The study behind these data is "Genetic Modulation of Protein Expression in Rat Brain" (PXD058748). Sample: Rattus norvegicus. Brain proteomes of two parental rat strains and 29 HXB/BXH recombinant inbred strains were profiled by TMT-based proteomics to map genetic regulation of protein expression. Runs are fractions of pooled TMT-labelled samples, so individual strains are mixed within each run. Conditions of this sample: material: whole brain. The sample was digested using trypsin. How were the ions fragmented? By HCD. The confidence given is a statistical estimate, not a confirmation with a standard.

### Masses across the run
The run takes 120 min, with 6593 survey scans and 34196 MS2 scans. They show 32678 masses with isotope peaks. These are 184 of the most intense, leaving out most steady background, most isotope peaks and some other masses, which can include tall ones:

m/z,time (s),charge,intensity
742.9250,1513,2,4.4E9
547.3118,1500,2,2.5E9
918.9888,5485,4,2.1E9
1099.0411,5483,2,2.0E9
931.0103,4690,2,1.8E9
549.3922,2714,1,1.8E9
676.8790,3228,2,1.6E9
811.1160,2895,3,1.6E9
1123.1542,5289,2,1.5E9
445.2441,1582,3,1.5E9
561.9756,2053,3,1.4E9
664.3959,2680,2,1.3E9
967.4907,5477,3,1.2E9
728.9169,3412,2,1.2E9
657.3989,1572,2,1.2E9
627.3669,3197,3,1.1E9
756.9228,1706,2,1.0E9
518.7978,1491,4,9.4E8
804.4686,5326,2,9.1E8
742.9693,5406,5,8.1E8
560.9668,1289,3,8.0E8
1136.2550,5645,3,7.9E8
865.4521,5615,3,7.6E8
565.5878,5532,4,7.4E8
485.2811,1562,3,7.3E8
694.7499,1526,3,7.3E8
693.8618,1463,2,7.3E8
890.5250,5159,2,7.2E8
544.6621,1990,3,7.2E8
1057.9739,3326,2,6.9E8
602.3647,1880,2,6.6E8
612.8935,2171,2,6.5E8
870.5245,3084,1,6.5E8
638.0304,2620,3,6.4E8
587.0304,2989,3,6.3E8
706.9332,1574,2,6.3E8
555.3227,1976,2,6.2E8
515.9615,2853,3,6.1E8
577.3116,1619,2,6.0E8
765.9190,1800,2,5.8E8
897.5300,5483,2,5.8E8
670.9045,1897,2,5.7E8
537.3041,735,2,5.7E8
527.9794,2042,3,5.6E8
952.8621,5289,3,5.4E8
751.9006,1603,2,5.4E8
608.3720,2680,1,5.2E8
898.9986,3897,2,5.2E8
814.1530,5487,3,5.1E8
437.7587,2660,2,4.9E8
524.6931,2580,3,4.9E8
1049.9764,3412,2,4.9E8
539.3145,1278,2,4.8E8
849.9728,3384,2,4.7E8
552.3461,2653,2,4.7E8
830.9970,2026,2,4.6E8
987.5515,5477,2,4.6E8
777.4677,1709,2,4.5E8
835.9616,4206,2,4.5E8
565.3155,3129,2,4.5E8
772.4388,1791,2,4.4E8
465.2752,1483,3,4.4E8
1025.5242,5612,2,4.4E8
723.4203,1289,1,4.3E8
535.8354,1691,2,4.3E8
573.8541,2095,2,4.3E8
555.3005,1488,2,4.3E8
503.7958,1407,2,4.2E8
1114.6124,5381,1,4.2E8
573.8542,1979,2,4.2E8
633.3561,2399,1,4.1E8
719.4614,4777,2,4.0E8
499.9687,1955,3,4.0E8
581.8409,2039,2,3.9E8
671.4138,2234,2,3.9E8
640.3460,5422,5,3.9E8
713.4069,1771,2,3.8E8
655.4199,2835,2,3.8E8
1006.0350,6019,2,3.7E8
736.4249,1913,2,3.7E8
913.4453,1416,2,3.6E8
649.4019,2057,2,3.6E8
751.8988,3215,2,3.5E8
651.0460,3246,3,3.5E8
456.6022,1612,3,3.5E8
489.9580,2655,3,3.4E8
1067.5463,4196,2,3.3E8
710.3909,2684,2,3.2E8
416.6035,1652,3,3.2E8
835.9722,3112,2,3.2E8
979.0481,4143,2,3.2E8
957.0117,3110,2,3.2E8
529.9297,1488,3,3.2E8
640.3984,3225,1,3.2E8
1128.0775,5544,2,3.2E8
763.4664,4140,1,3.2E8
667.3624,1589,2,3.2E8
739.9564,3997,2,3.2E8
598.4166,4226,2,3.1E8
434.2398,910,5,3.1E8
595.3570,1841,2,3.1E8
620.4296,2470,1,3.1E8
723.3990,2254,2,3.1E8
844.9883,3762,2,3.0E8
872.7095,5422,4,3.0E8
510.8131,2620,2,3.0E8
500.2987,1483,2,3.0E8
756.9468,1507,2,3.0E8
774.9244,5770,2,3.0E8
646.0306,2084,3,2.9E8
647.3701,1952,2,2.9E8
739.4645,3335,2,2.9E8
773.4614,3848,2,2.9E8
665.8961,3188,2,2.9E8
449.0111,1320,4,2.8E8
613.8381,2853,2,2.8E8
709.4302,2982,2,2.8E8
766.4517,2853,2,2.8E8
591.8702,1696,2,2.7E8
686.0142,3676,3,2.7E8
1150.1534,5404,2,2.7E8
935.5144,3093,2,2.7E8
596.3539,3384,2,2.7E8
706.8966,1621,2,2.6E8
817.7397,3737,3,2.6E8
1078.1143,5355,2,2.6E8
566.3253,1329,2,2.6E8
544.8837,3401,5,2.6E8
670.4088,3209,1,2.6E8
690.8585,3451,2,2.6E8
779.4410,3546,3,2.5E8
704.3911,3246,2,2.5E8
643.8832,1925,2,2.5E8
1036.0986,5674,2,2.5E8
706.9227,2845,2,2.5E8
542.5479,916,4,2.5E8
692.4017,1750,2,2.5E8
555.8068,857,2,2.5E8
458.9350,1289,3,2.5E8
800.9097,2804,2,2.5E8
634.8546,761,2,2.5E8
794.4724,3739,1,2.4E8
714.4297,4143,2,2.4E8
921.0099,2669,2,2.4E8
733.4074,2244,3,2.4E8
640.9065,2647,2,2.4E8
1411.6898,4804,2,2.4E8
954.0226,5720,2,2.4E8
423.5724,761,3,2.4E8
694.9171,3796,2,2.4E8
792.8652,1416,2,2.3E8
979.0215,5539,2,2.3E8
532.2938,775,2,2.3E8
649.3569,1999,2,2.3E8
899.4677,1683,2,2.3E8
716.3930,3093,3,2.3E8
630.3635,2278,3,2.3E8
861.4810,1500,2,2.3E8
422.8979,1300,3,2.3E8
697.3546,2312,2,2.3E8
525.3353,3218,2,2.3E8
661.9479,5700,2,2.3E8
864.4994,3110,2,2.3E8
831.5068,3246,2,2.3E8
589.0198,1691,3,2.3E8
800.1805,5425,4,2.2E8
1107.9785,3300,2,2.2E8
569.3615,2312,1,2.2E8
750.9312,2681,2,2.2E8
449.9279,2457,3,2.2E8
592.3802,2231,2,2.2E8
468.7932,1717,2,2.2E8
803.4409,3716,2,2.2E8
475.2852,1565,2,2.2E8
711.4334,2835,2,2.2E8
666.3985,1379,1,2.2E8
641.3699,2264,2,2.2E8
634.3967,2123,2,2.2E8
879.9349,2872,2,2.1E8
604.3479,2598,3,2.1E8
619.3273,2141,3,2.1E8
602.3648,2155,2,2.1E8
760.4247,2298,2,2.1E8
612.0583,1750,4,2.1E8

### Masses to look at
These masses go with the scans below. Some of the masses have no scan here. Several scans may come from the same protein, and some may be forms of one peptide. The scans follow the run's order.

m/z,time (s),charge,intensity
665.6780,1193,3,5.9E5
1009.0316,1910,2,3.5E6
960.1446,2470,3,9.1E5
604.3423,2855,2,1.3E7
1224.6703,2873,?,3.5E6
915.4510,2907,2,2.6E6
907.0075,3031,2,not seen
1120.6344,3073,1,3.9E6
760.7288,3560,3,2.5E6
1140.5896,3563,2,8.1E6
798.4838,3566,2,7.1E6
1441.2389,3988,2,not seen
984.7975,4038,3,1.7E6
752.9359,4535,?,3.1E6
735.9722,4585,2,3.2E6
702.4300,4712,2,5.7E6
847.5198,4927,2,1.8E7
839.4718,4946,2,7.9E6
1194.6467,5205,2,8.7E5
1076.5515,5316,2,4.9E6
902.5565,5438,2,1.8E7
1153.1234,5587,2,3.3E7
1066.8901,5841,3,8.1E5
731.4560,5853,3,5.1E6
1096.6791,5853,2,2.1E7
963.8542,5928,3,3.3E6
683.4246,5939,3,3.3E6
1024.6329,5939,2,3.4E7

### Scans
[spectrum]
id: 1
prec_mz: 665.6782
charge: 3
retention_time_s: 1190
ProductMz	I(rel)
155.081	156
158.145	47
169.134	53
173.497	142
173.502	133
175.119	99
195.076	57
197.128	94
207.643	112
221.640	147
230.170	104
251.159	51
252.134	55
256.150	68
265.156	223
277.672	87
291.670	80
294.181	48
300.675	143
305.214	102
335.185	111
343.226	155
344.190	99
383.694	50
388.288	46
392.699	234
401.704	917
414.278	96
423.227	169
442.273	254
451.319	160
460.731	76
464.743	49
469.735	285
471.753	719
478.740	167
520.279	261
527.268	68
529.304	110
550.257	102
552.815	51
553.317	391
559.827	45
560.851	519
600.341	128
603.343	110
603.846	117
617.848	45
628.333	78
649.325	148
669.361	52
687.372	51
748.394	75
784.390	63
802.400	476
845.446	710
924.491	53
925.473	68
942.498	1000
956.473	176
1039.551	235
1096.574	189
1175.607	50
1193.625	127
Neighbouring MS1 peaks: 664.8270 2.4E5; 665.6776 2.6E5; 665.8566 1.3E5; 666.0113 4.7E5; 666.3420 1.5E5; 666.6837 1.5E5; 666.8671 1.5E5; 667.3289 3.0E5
Fragment ions: 942.498 y9, 401.704 b5²⁺, 471.753 y9²⁺, 845.446 y8, 802.400 b5, 469.735 b7-H2O²⁺, 520.279 y10²⁺, 442.273 b1, 1039.551 y10, 392.699 b5-H2O²⁺, 265.156 b2²⁺, 1096.574 y11, 956.473 b7, 423.227 y8²⁺, 478.740 b7²⁺, 155.081 internal PG, 649.325 y6, 221.640 b1²⁺, 300.675 b3²⁺, 600.341 b3, 1193.625 y12, 335.185 b4-H2O²⁺, 529.304 b2, 550.257 y5, 305.214 tag ion, 344.190 b4²⁺, 175.119 y1, 414.278 a1, 197.128 internal PV, 291.670 b3-H2O²⁺, 748.394 y7, 527.268 b8²⁺, 925.473 y9-NH3, 256.150 b2-H2O²⁺, 784.390 b5-H2O, 252.134 internal PGP, 169.134 internal PV-CO, 924.491 y9-H2O, 669.361 b4-H2O, 687.372 b4, 1175.607 y12-H2O, 294.181 internal PPV
Top candidate: (+304.21)-HSASDPGPPPVVNSSSR [near certain, 99%]

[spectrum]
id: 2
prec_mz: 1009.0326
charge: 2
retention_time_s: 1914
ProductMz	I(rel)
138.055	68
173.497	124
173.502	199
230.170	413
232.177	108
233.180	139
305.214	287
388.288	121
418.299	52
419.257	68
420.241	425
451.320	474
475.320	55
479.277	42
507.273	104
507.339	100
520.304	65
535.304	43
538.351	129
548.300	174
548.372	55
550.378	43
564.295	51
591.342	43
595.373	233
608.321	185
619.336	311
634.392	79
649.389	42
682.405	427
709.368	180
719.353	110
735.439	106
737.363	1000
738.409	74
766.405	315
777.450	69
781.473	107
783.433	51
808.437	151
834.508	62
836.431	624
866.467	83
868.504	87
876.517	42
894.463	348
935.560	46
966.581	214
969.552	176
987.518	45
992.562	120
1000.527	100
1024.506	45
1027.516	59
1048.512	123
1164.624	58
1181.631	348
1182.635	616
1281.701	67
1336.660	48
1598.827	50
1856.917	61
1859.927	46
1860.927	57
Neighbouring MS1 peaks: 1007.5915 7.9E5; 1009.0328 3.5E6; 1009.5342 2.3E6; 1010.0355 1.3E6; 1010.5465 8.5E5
Fragment ions: 737.363 b4, 836.431 b5, 451.320 y1, 682.405 y4, 420.241 b1, 1181.631 y9, 305.214 tag ion, 595.373 y3, 608.321 b3, 709.368 a4, 969.552 y7, 808.437 a5, 538.351 y2, 1048.512 b7, 719.353 b4-H2O, 781.473 y5, 507.273 b2, 1000.527 prec-NH3²⁺, 868.504 y6, 479.277 a2
Top candidate: (+304.21)-DSTEVPDTSVSGSK(+304.21) [near certain, 99%]

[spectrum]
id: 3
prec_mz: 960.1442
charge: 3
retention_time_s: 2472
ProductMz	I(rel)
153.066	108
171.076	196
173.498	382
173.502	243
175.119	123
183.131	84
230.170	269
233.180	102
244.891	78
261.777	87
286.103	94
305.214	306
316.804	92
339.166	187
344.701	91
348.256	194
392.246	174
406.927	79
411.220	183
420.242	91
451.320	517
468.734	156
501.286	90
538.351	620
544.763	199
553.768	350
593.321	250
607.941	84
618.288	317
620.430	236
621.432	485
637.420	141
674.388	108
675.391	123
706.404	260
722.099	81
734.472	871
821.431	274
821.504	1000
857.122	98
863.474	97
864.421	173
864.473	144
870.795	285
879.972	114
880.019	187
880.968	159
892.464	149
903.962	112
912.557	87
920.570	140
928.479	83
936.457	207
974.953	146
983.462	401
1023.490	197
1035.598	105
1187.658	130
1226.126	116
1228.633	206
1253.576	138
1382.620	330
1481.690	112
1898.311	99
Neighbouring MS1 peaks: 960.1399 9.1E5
Fragment ions: 821.504 y5, 734.472 y4, 538.351 y2, 451.320 y1, 1382.620 b10, 305.214 tag ion, 821.431 b5, 706.404 b4, 593.321 b3, 936.457 b6, 1023.490 b7, 392.246 b1, 637.420 y3, 920.570 y6, 1253.576 b9, 1481.690 b11, 1035.598 y7
Top candidate: (+304.21)-SNSLDDSTEEVQSM(+15.99)DVSPVSK(+304.21) [near certain, 99%]

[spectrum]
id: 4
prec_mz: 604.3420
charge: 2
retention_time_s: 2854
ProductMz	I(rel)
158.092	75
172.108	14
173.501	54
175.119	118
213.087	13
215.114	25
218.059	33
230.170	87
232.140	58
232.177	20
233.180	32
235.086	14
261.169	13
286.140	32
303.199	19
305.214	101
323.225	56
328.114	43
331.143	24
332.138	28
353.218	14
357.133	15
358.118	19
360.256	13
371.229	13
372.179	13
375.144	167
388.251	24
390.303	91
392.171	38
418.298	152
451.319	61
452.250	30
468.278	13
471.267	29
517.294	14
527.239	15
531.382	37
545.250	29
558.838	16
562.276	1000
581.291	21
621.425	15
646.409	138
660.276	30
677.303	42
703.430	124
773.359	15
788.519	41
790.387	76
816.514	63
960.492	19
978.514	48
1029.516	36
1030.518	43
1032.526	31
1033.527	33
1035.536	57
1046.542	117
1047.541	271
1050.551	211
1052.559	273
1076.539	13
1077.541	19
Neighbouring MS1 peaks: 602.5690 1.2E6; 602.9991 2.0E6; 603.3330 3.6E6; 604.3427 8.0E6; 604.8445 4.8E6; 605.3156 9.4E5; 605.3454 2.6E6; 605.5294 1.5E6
Fragment ions: 562.276 y5, 375.144 y3-NH3, 418.298 b1, 646.409 b3, 703.430 b4, 175.119 y1, 305.214 tag ion, 390.303 a1, 790.387 y7, 158.092 y1-NH3, 816.514 b5, 232.140 y2, 677.303 y6, 788.519 a5, 392.171 y3, 531.382 b2, 218.059 internal C(+57.02)G, 286.140 internal IDG, 660.276 y6-NH3, 545.250 y5-NH3, 215.114 y2-NH3, 331.143 internal GIC(+57.02), 773.359 y7-NH3
Top candidate: (+304.21)-IIDGIC(+57.02)GR [near certain, 99%]

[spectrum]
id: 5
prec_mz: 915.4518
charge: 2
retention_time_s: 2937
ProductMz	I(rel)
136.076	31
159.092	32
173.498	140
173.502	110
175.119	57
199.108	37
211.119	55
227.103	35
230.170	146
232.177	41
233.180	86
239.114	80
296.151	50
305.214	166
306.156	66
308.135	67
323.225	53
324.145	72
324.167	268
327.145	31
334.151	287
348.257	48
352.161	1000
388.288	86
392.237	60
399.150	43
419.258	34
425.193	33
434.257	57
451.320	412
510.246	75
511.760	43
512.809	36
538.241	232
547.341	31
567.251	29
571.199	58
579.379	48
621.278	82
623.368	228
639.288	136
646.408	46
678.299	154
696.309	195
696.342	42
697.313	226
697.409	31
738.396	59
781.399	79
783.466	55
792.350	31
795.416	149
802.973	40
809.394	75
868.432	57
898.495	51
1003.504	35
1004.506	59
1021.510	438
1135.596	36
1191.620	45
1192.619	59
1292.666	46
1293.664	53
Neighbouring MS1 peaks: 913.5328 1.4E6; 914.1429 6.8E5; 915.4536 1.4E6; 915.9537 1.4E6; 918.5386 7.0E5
Fragment ions: 352.161 b3, 1021.510 y7, 451.320 y1, 334.151 b3-H2O, 324.167 a3, 538.241 b4, 623.368 y3, 696.309 b6, 305.214 tag ion, 678.299 b6-H2O, 795.416 y5, 639.288 b5, 621.278 b5-H2O, 239.114 internal TH, 781.399 a7, 510.246 a4, 809.394 b7, 324.145 internal HW, 738.396 y4, 1192.619 y9 13C, 571.199 internal PEGDGD, 211.119 internal TH-CO, 1293.664 y10 13C, 296.151 internal HW-CO, 1292.666 y10, 1191.620 y9, 399.150 internal PEGD, 199.108 internal PE-CO, 227.103 internal PE, 1003.504 y7-H2O, 425.193 internal THW, 159.092 imm W
Top candidate: (+42.01)-ATHWTGLPEGDGDK(+304.21) [near certain, 99%]

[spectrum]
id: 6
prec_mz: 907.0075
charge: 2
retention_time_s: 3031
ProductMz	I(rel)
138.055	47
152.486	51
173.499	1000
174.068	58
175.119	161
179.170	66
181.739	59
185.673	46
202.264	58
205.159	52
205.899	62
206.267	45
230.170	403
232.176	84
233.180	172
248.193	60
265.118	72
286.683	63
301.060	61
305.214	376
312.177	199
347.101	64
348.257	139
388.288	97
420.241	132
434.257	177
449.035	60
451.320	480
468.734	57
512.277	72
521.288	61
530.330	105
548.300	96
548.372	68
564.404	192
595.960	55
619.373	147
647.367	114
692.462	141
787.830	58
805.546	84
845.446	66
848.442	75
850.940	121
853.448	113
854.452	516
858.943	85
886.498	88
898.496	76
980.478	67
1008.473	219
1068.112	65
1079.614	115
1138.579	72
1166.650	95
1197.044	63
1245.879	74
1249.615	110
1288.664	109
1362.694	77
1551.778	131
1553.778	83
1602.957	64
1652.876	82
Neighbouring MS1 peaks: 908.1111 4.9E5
Fragment ions: 451.320 y1, 305.214 tag ion, 1008.473 b6, 564.404 y2, 434.257 b1, 619.373 a3, 692.462 y3, 1079.614 y6, 647.367 b3, 1249.615 b8, 548.300 b2, 1166.650 y7, 805.546 y4, 1362.694 b9, 898.496 prec-NH3²⁺, 848.442 b5, 980.478 a6
Top candidate: (+304.21)-ENVSNC(+57.02)IQLK(+304.21) [near certain, 99%]

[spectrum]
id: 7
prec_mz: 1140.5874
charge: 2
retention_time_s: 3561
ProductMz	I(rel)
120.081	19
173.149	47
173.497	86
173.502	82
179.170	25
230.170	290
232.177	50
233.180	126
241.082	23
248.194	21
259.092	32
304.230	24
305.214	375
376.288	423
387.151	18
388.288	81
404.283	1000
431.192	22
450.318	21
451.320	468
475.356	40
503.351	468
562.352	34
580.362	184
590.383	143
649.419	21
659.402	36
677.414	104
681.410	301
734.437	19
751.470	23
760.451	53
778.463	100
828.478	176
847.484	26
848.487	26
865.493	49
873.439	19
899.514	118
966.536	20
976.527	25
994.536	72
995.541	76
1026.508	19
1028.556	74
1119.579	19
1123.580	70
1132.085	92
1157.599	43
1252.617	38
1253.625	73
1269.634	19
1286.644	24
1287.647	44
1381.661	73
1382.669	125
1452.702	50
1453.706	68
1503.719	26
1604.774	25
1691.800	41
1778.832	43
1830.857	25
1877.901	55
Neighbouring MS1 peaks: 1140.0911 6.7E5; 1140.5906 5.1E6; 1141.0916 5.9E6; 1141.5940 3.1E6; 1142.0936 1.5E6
Fragment ions: 404.283 b1, 451.320 y1, 503.351 b2, 376.288 a1, 305.214 tag ion, 681.410 y3, 580.362 y2, 828.478 y4, 590.383 b3, 899.514 y5, 677.414 b4, 778.463 b5, 1132.085 prec-NH3²⁺, 995.541 b7 13C, 1028.556 y6, 1381.661 b10, 994.536 b7, 1123.580 b8, 1453.706 b11 13C, 760.451 b5-H2O, 1452.702 b11, 865.493 b6, 1157.599 y7, 475.356 a2, 1252.617 b9, 659.402 b4-H2O, 562.352 y2-H2O, 259.092 internal EE, 848.487 b6-H2O 13C, 847.484 b6-H2O, 976.527 b7-H2O, 1286.644 y8, 241.082 internal EE-H2O, 649.419 a4, 966.536 a7, 120.081 imm F
Top candidate: (+304.21)-VVSSTSEEEEAFTEK(+304.21) [near certain, 99%]

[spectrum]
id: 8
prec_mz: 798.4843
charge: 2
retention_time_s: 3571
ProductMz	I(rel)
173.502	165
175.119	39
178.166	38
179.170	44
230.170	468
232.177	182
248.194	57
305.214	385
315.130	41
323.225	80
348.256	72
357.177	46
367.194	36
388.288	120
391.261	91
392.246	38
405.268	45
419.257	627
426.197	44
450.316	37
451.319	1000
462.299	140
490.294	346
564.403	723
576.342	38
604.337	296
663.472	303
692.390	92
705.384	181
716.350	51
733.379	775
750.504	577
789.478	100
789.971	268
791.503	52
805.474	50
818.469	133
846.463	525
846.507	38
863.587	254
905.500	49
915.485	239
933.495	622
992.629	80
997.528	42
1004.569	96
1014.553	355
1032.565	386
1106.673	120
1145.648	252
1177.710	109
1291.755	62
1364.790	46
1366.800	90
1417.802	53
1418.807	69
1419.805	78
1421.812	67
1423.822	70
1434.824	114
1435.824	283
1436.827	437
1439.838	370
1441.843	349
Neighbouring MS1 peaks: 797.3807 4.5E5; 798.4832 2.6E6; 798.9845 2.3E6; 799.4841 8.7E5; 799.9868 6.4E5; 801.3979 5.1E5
Fragment ions: 451.319 y1, 733.379 b4, 564.403 y2, 419.257 b1, 933.495 b6, 750.504 y4, 846.463 b5, 1032.565 b7, 305.214 tag ion, 1014.553 b7-H2O, 490.294 b2, 663.472 y3, 604.337 b3, 789.971 prec-NH3²⁺, 863.587 y5, 1145.648 b8, 915.485 b6-H2O, 705.384 a4, 462.299 a2, 818.469 a5, 1106.673 y7, 1177.710 y8, 789.478 prec-H2O²⁺, 1004.569 a7, 391.261 a1, 992.629 y6, 716.350 b4-NH3, 905.500 a6, 357.177 internal NEL, 315.130 internal ANE, 576.342 a3
Top candidate: (+304.21)-NANELSVLK(+304.21) [near certain, 99%]

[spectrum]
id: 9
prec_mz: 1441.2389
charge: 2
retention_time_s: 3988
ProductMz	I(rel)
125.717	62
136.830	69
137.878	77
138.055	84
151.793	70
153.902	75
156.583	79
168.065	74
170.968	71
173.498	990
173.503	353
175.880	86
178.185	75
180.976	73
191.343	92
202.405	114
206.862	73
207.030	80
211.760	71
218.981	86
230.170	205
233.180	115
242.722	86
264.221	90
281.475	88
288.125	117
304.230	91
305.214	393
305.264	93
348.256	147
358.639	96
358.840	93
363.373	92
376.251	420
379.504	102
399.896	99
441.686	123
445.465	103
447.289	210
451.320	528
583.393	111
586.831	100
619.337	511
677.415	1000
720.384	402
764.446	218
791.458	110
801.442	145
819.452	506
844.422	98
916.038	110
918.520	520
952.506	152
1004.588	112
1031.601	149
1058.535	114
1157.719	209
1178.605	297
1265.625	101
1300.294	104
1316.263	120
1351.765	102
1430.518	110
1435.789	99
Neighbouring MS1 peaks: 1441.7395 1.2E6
Fragment ions: 677.415 y3, 451.320 y1, 918.520 b7, 619.337 b4, 819.452 b6, 376.251 b1, 720.384 b5, 305.214 tag ion, 1178.605 y8, 764.446 y4, 447.289 b2, 952.506 y6, 1031.601 b8, 348.256 a1, 801.442 b6-H2O, 791.458 a6, 1265.625 y9
Top candidate: (+304.21)-AAGDTVVIENNDISPEMGSPEK(+304.21) [near certain, 99%]

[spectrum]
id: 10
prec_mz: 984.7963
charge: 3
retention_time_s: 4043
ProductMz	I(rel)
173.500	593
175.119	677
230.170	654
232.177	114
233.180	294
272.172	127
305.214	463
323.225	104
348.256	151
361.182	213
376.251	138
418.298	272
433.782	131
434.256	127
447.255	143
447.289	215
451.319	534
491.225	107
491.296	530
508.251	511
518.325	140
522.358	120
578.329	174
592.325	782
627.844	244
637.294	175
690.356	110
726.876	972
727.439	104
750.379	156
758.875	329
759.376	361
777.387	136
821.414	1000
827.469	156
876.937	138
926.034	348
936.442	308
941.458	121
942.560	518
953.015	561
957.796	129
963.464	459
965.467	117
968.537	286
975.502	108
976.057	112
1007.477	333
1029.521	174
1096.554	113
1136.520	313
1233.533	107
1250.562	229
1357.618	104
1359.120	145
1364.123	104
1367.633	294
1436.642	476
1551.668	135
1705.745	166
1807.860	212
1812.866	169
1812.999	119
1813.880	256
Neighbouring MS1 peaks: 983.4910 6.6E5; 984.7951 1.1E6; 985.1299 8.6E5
Fragment ions: 821.414 y7, 592.325 b5²⁺, 175.119 y1, 491.296 b3²⁺, 508.251 y4, 1436.642 y12, 305.214 tag ion, 963.464 prec-CH4SO³⁺, 759.376 b8²⁺ 13C, 1007.477 y9, 758.875 b8²⁺, 1136.520 y10, 936.442 y8, 627.844 b6²⁺, 1250.562 y11, 361.182 y3, 637.294 y5, 1705.745 y15-CH4SO, 750.379 y6, 1551.668 y13, 433.782 b2²⁺, 491.225 y4-NH3, 1233.533 y11-NH3
Top candidate: (+304.21)-K(+304.21)EDSDAM(+15.99)DWNEADALEFGER [near certain, 98%]

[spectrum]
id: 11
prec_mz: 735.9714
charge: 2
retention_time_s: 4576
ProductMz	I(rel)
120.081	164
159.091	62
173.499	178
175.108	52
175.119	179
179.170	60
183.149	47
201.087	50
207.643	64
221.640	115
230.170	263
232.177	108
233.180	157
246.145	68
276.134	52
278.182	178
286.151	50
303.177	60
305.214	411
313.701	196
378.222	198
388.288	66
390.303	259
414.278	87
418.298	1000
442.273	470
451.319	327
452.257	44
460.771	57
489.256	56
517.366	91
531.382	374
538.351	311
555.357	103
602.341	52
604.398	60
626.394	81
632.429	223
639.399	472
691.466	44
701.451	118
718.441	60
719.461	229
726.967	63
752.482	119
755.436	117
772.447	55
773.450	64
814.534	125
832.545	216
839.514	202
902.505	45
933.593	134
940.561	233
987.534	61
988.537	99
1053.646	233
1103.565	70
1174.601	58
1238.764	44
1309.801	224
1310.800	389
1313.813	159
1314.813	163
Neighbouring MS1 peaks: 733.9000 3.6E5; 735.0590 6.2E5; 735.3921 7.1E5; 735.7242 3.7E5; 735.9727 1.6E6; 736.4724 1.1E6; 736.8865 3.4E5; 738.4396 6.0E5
Fragment ions: 418.298 b1, 639.399 y3, 305.214 tag ion, 531.382 b2, 451.319 y1, 538.351 y2, 390.303 a1, 940.561 y6, 1053.646 y7, 719.461 b4, 632.429 b3, 832.545 b5, 839.514 y5, 933.593 b6, 814.534 b5-H2O, 752.482 y4, 701.451 b4-H2O, 726.967 prec-H2O²⁺, 691.466 a4
Top candidate: (+304.21)-LLTSITSK(+304.21) [near certain, 99%]

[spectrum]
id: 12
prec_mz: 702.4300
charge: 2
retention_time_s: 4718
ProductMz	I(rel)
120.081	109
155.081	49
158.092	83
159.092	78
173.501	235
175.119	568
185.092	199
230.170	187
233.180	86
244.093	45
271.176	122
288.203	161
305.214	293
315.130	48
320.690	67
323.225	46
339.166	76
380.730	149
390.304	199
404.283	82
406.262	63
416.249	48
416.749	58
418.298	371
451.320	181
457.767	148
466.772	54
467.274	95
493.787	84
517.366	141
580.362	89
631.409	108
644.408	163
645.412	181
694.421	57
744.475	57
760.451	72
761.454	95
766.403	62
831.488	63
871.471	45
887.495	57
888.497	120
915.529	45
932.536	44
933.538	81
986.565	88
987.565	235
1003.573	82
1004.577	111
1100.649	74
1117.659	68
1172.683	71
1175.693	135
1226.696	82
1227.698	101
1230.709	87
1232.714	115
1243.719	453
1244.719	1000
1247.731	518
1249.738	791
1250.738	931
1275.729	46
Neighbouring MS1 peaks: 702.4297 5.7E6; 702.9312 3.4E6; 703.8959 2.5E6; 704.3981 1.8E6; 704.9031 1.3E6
Fragment ions: 175.119 y1, 418.298 b1, 305.214 tag ion, 390.304 a1, 644.408 y6, 288.203 y2, 517.366 b2, 271.176 y2-NH3, 631.409 b3, 986.565 y9, 493.787 y9²⁺, 158.092 y1-NH3, 1003.573 b7, 760.451 b4, 831.488 b5, 887.495 y8, 315.130 internal NEA, 932.536 b6
Top candidate: (+304.21)-LVNEATAIIR [near certain, 99%]

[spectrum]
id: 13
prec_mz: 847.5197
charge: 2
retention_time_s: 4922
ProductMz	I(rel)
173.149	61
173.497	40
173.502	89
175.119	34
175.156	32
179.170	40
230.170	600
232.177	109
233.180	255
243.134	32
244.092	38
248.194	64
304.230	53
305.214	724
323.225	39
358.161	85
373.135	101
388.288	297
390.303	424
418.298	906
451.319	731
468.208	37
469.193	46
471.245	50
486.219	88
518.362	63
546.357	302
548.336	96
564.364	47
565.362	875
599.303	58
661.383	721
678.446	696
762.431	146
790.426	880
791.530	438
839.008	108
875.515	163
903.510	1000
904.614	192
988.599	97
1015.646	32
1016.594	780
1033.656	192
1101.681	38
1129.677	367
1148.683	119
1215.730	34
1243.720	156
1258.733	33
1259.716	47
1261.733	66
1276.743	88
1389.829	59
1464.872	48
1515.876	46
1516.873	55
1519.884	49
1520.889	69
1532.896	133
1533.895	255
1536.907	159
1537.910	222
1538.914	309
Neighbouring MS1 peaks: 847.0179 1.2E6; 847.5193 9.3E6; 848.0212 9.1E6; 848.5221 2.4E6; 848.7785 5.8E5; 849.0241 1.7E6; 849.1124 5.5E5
Fragment ions: 903.510 b5, 418.298 b1, 790.426 b4, 565.362 y2, 1016.594 b6, 451.319 y1, 305.214 tag ion, 661.383 b3, 678.446 y3, 791.530 y4, 390.303 a1, 1129.677 b7, 546.357 b2, 904.614 y5, 1033.656 y6, 875.515 a5, 1243.720 b8, 762.431 a4, 1148.683 y7, 839.008 prec-NH3²⁺, 373.135 internal QDE, 988.599 a6, 548.336 y2-NH3, 1276.743 y8, 486.219 internal QDEL, 358.161 internal DEL, 518.362 a2, 471.245 internal DELL, 1259.716 y8-NH3, 244.092 internal QD, 1101.681 a7, 1215.730 a8, 1258.733 y8-H2O, 1015.646 y6-H2O, 243.134 internal EL
Top candidate: (+304.21)-LQDELLLNK(+304.21) [near certain, 99%]

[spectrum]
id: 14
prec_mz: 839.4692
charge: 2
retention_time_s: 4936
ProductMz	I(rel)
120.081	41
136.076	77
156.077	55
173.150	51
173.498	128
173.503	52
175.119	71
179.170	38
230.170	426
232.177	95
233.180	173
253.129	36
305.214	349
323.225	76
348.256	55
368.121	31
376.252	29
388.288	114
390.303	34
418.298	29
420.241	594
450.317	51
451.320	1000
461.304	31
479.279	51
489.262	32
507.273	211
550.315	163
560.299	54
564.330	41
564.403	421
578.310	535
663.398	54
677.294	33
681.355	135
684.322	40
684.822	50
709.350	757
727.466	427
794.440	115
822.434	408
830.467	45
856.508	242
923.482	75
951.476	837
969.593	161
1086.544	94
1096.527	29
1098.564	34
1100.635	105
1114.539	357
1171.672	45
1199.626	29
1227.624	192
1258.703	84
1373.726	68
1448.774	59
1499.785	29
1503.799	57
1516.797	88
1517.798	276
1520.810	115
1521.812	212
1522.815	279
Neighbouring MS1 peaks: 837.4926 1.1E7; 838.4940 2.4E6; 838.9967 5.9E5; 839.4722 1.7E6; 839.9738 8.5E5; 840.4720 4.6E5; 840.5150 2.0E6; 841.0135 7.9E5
Fragment ions: 451.320 y1, 951.476 b6, 709.350 b4, 420.241 b1, 578.310 b3, 727.466 y3, 564.403 y2, 822.434 b5, 1114.539 b7, 305.214 tag ion, 856.508 y4, 507.273 b2, 1227.624 b8, 550.315 a3, 969.593 y5, 681.355 a4, 794.440 a5, 1100.635 y6, 1086.544 a7, 1258.703 y8, 136.076 imm Y, 923.482 a6, 560.299 b3-H2O, 479.279 a2, 830.467 prec-H2O²⁺, 1171.672 y7, 489.262 b2-H2O, 1199.626 a8, 1096.527 b7-H2O
Top candidate: (+304.21)-DSAMLEYLK(+304.21) [near certain, 99%]

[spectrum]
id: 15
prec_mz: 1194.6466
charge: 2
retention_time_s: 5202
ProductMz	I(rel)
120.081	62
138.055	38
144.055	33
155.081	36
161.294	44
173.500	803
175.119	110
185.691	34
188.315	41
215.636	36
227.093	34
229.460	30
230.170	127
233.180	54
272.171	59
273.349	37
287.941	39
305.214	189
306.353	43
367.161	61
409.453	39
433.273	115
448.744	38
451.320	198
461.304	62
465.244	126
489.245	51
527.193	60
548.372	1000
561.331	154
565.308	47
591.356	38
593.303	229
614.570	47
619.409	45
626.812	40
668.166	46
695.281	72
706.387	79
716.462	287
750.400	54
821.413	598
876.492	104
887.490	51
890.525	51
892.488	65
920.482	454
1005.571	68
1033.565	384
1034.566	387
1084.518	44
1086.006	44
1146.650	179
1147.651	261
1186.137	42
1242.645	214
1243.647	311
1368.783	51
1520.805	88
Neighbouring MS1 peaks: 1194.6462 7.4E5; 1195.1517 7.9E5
Fragment ions: 548.372 y2, 821.413 b4, 920.482 b5, 1034.566 b6 13C, 1033.565 b6, 1243.647 y9 13C, 716.462 y4, 593.303 b2, 1242.645 y9, 451.320 y1, 305.214 tag ion, 1146.650 b7, 465.244 b1, 876.492 y5, 706.387 b3, 1005.571 a6, 892.488 a5, 367.161 internal PGPD, 527.193 internal PGPDC(+57.02), 565.308 a2, 619.409 y3, 1186.137 prec-NH3²⁺, 155.081 internal PG
Top candidate: (+304.21)-C(+57.02)QLDVLLPGPDC(+57.02)PAPK(+304.21) [near certain, 99%]

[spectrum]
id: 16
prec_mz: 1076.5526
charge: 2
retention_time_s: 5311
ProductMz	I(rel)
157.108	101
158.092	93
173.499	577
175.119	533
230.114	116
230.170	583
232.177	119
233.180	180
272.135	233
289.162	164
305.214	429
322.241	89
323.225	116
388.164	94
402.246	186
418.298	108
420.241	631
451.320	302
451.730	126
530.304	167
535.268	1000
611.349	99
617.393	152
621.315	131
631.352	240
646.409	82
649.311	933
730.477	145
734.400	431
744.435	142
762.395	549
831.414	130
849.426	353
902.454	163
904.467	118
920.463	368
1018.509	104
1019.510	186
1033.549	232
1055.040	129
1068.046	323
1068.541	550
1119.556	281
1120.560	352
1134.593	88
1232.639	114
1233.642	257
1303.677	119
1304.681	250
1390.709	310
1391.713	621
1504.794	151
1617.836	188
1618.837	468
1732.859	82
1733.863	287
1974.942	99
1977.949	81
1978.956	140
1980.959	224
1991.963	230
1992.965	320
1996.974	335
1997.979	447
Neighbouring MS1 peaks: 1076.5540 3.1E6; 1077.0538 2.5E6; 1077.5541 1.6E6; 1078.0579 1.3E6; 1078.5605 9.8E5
Fragment ions: 535.268 b2, 649.311 b3, 420.241 b1, 1068.541 prec-NH3²⁺ 13C, 762.395 b4, 175.119 y1, 734.400 a4, 305.214 tag ion, 920.463 b6, 849.426 b5, 1120.560 y9 13C, 1068.046 prec-NH3²⁺, 1390.709 y12, 1119.556 y9, 631.352 y5, 272.135 y2-NH3, 1033.549 b7, 1617.836 y14, 402.246 y3, 530.304 y4, 289.162 y2, 902.454 b6-H2O, 744.435 y6, 621.315 a3, 831.414 b5-H2O, 1303.677 y11, 904.467 y7, 230.114 internal TQ, 1232.639 y10, 1018.509 y8, 157.108 y1-H2O, 388.164 internal NC(+57.02)I, 158.092 y1-NH3, 1134.593 b8, 1732.859 y15
Top candidate: (+304.21)-DDNISALTNC(+57.02)ITQLNR [near certain, 99%]

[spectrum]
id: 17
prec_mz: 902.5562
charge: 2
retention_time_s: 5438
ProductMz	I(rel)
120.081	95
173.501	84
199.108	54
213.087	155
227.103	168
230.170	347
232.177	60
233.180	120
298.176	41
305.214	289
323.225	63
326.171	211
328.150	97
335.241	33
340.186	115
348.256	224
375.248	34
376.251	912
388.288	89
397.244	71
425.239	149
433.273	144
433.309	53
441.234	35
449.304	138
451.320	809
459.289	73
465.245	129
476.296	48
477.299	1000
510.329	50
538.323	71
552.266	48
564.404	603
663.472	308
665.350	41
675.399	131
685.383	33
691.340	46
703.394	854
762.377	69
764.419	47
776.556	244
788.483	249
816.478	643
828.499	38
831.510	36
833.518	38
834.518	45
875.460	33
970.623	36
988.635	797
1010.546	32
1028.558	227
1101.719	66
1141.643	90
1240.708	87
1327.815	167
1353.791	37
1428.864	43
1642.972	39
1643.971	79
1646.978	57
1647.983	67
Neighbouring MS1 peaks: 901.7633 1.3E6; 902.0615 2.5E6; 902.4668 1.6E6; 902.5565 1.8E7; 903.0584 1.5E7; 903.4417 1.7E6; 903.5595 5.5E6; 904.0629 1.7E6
Fragment ions: 477.299 b2, 376.251 b1, 703.394 b4, 451.320 y1, 988.635 y6, 816.478 b5, 564.404 y2, 663.472 y3, 305.214 tag ion, 788.483 a5, 776.556 y4, 1028.558 b7, 348.256 a1, 326.171 internal IPD, 227.103 internal PE, 1327.815 y9, 213.087 internal PD, 425.239 internal PDIV, 449.304 a2, 675.399 a4, 340.186 internal PEI, 328.150 internal TPE, 1141.643 b8, 1240.708 b9, 459.289 b2-H2O, 538.323 internal PDIVL, 1101.719 y7, 199.108 internal TP, 433.309 y1-H2O, 552.266 internal PEIPD, 1428.864 y10, 665.350 internal PEIPDI, 1353.791 b10, 970.623 y6-H2O, 441.234 internal TPEI, 685.383 b4-H2O, 1010.546 b7-H2O
Top candidate: (+304.21)-ATPEIPDIVLK(+304.21) [near certain, 99%]

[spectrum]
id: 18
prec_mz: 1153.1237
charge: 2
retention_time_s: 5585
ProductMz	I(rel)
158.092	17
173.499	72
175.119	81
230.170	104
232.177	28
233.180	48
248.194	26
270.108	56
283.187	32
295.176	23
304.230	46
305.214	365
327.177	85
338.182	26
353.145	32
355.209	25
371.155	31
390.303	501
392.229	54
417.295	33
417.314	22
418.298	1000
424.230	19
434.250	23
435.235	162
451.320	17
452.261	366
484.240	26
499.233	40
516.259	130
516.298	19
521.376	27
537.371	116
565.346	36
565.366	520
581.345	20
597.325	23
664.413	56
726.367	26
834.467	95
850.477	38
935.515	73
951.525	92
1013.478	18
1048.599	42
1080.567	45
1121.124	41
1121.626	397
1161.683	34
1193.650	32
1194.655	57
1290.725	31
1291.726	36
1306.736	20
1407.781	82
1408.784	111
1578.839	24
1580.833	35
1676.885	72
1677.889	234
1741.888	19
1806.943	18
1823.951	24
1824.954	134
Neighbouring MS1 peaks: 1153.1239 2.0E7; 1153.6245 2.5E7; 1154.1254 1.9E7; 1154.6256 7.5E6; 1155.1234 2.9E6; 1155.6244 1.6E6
Fragment ions: 418.298 b1, 565.366 b2, 390.303 a1, 452.261 y4-CH4SO, 305.214 tag ion, 516.259 y4, 537.371 a2, 1408.784 y13-CH4SO 13C, 834.467 b5, 951.525 y9-CH4SO, 1407.781 y13-CH4SO, 175.119 y1, 935.515 b6, 1676.885 y16-CH4SO, 664.413 y6-CH4SO, 270.108 internal PGD, 1080.567 y10-CH4SO, 1048.599 b7, 1121.124 prec-CH4SO²⁺, 499.233 y4-NH3, 850.477 y8-CH4SO, 1291.726 b9 13C, 565.346 y5-CH4SO, 1161.683 b8, 1193.650 y11-CH4SO, 1290.725 b9, 371.155 internal PGDT, 484.240 internal PGDTI, 355.209 y3-CH4SO, 1823.951 y17-CH4SO, 597.325 internal PGDTIL, 1306.736 y12-CH4SO, 158.092 y1-NH3
Top candidate: (+304.21)-IFPGDTILETGEVIPPM(+15.99)R [near certain, 99%]

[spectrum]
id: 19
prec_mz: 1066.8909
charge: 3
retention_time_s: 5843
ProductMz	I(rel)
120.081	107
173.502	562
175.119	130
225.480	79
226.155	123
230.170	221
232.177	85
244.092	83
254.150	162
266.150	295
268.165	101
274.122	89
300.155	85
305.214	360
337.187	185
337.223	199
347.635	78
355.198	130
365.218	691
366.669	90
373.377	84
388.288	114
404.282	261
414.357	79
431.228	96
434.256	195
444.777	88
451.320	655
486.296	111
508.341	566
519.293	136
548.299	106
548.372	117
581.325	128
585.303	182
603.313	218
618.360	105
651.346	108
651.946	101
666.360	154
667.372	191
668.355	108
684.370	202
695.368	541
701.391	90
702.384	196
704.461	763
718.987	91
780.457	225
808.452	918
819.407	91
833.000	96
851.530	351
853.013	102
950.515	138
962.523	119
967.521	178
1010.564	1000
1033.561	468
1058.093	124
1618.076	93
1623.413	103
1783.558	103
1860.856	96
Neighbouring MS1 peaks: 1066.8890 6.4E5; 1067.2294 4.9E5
Fragment ions: 808.452 b4, 704.461 y4, 451.320 y1, 508.341 y2, 695.368 b3, 1033.561 b7, 305.214 tag ion, 851.530 y5, 780.457 a4, 434.256 b1, 667.372 a3, 254.150 internal PVG, 962.523 b6, 120.081 imm F, 548.299 b2, 268.165 internal LPG, 300.155 internal AEV
Top candidate: (+304.21)-ENFLPGAPDNC(+57.02)LESSLAEVFPVGK(+304.21) [very likely, 90%]

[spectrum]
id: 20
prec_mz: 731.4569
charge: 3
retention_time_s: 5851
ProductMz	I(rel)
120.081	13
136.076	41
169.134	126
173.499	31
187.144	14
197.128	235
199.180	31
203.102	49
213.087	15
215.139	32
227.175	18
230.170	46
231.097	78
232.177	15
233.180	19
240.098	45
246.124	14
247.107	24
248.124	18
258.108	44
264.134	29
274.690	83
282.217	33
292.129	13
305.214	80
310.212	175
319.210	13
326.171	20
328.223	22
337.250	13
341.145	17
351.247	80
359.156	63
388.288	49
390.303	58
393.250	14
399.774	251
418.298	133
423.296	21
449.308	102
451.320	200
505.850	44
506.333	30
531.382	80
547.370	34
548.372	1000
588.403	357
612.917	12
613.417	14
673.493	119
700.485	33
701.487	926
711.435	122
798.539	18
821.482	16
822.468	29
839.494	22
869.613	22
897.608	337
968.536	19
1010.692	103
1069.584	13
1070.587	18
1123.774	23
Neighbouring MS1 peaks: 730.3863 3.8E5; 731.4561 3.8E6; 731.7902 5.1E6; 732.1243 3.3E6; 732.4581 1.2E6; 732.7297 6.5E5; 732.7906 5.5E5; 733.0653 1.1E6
Fragment ions: 548.372 y2, 701.487 b4, 588.403 b3, 897.608 b6, 197.128 internal PV, 451.320 y1, 310.212 internal IPV, 418.298 b1, 169.134 internal PV-CO, 711.435 y3, 673.493 a4, 1010.692 b7, 274.690 y2²⁺, 531.382 b2, 305.214 tag ion, 231.097 internal TE, 359.156 internal TEQ, 390.303 a1, 203.102 internal TE-CO, 240.098 internal EQ-H2O, 258.108 internal EQ, 136.076 imm Y, 215.139 internal IT, 199.180 internal II-CO, 264.134 internal QY-CO, 822.468 y4-NH3, 1123.774 b8, 869.613 a6, 839.494 y4, 328.223 internal IIT, 423.296 internal IPVI, 968.536 y5, 798.539 b5, 227.175 internal II, 341.145 internal TEQ-H2O, 821.482 y4-H2O, 213.087 internal TE-H2O, 187.144 internal IT-CO, 292.129 internal QY, 1069.584 y6
Top candidate: (+304.21)-ILGIPVIITEQYPK(+304.21) [near certain, 99%]

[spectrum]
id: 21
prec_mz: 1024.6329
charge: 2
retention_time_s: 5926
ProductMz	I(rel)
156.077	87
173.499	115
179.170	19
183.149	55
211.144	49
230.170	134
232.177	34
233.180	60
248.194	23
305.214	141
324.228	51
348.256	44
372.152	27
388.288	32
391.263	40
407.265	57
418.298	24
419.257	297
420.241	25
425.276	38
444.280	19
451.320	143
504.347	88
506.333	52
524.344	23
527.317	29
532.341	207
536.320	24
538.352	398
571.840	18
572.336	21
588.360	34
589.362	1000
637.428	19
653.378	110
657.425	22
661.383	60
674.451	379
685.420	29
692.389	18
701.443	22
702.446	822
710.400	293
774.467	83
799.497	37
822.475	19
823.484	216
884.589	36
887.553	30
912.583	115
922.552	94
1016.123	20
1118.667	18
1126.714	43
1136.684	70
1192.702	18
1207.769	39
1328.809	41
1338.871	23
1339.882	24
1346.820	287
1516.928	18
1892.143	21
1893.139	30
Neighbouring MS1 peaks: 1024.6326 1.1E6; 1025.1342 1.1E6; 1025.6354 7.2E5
Fragment ions: 589.362 b3, 702.446 b4, 538.352 y2, 674.451 a4, 419.257 b1, 710.400 y4, 1346.820 y10, 823.484 y5, 532.341 b2, 451.320 y1, 305.214 tag ion, 912.583 b6, 653.378 y3, 922.552 y6, 504.347 a2, 1136.684 y8, 183.149 internal IP-CO, 324.228 internal IPI, 211.144 internal IP, 1126.714 b8, 1328.809 y10-H2O, 391.263 a1, 1207.769 b9-H2O, 425.276 internal PILT, 799.497 b5, 884.589 a6, 685.420 b4-NH3, 1339.882 b10 13C, 1338.871 b10, 524.344 internal PILTV, 572.336 b3-NH3, 1016.123 prec-NH3²⁺, 637.428 internal PILTVL, 1516.928 y12, 692.389 y4-H2O, 1118.667 y8-H2O
Top candidate: (+304.21)-NLGIPILTVLGDSK(+304.21) [near certain, 99%]

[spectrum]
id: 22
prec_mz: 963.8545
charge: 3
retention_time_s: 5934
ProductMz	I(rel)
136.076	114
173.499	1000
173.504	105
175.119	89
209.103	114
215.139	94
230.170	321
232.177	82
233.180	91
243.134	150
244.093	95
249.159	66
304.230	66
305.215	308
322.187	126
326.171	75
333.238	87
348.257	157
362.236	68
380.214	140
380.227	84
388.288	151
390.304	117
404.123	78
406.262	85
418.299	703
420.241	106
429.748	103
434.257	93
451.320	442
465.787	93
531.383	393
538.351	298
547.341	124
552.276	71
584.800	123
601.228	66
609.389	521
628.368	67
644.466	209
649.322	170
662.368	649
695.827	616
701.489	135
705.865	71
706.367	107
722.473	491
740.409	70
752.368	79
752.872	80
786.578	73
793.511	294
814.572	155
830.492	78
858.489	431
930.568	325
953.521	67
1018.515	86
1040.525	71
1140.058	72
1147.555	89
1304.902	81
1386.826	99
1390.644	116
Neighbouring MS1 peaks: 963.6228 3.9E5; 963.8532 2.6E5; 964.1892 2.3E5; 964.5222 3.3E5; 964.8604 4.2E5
Fragment ions: 418.299 b1, 662.368 b3, 609.389 y3, 722.473 y4, 451.320 y1, 858.489 b5, 930.568 y6, 305.215 tag ion, 538.351 y2, 793.511 y5, 243.134 internal EI, 322.187 internal LHA, 547.341 b2, 390.304 a1, 1390.644 b9, 209.103 internal HA, 1386.826 y10, 244.093 internal EN, 215.139 internal TL, 465.787 y6²⁺, 1147.555 b7, 1018.515 b6, 830.492 a5, 404.123 internal C(+57.02)EN, 628.368 y9-H2O²⁺
Top candidate: (+304.21)-LEDPVC(+57.02)ENEILETLHAIASK(+304.21) [near certain, 99%]

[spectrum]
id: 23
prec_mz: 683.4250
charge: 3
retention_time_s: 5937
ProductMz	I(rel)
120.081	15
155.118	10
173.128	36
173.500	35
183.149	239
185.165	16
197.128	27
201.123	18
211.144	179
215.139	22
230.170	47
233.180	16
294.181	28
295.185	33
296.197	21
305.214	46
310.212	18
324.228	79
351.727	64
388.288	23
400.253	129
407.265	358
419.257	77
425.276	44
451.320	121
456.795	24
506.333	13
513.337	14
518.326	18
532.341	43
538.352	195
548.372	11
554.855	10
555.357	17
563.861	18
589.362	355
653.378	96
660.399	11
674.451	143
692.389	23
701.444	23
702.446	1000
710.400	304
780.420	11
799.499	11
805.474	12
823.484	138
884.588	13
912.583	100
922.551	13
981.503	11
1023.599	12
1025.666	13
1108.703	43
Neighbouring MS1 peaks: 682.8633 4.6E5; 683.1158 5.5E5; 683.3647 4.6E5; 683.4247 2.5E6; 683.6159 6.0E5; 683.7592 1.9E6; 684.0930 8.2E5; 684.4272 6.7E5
Same neutral mass as scan 21, in a different charge state and at about the same time. The peaks in common include scan 21's b5, b6, y1, y2, y3, y4, y5 and y6.
Fragment ions: 702.446 b4, 589.362 b3, 710.400 y4, 183.149 internal IP-CO, 538.352 y2, 211.144 internal IP, 674.451 a4, 823.484 y5, 451.320 y1, 912.583 b6, 653.378 y3, 324.228 internal IPI, 419.257 b1, 305.214 tag ion, 425.276 internal PILT, 532.341 b2, 1108.703 b8-H2O, 173.128 internal TV-CO, 197.128 internal LT-H2O, 692.389 y4-H2O, 215.139 internal LT, 201.123 internal TV, 1025.666 b7, 884.588 a6, 922.551 y6, 805.474 y5-H2O, 1023.599 y7, 799.499 b5
Top candidate: (+304.21)-NLGIPILTVLGDSK(+304.21) [near certain, 99%]

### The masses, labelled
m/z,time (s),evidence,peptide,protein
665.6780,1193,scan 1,(+304.21)-HSASDPGPPPVVNSSSR,Mia3
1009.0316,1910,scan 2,(+304.21)-DSTEVPDTSVSGSK(+304.21),Mia3
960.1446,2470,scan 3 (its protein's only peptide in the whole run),(+304.21)-SNSLDDSTEEVQSM(+15.99)DVSPVSK(+304.21),Map7d2 (rests on one peptide)
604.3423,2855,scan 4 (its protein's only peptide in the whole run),(+304.21)-IIDGIC(+57.02)GR,Commd8 (rests on one peptide)
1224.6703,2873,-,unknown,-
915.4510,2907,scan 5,(+42.01)-ATHWTGLPEGDGDK(+304.21),Arhgap21
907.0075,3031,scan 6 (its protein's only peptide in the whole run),(+304.21)-ENVSNC(+57.02)IQLK(+304.21),Mcts1 (rests on one peptide)
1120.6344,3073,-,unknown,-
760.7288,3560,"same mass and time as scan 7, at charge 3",(+304.21)-VVSSTSEEEEAFTEK(+304.21),Oxr1
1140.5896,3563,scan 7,(+304.21)-VVSSTSEEEEAFTEK(+304.21),Oxr1
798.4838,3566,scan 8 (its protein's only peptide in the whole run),(+304.21)-NANELSVLK(+304.21),Epidermal growth factor receptor kinase substrate 8-like protein 2 (A6HXU8) (rests on one peptide)
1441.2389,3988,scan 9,(+304.21)-AAGDTVVIENNDISPEMGSPEK(+304.21),Ktn1
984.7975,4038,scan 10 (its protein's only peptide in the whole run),(+304.21)-K(+304.21)EDSDAM(+15.99)DWNEADALEFGER,Omp (rests on one peptide)
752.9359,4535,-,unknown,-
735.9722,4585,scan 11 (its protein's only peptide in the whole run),(+304.21)-LLTSITSK(+304.21),Anln (rests on one peptide)
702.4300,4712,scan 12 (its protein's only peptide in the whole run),(+304.21)-LVNEATAIIR,C1h19orf12 (rests on one peptide)
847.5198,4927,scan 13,(+304.21)-LQDELLLNK(+304.21),Ppfia3
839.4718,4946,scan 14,(+304.21)-DSAMLEYLK(+304.21),Ezr
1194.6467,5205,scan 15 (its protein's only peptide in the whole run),(+304.21)-C(+57.02)QLDVLLPGPDC(+57.02)PAPK(+304.21),Ccn3 (rests on one peptide)
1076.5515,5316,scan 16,(+304.21)-DDNISALTNC(+57.02)ITQLNR,Mia3
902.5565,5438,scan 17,(+304.21)-ATPEIPDIVLK(+304.21),Mia3
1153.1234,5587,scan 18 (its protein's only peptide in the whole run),(+304.21)-IFPGDTILETGEVIPPM(+15.99)R,Ndufb6 (rests on one peptide)
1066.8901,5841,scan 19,(+304.21)-ENFLPGAPDNC(+57.02)LESSLAEVFPVGK(+304.21),Tigar
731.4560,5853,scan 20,(+304.21)-ILGIPVIITEQYPK(+304.21),Isoc1
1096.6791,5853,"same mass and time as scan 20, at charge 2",(+304.21)-ILGIPVIITEQYPK(+304.21),Isoc1
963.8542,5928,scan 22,(+304.21)-LEDPVC(+57.02)ENEILETLHAIASK(+304.21),Gldc
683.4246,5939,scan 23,(+304.21)-NLGIPILTVLGDSK(+304.21),Ckap5
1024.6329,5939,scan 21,(+304.21)-NLGIPILTVLGDSK(+304.21),Ckap5

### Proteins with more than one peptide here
- Scans 1, 2, 16 and 17: 4 peptides of MIA SH3 domain ER export factor 3 (Mia3, A0ABK0LMS4). These scans cover residues 580-593, 894-904, 1465-1480 and 1790-1806 of its 1968 residues.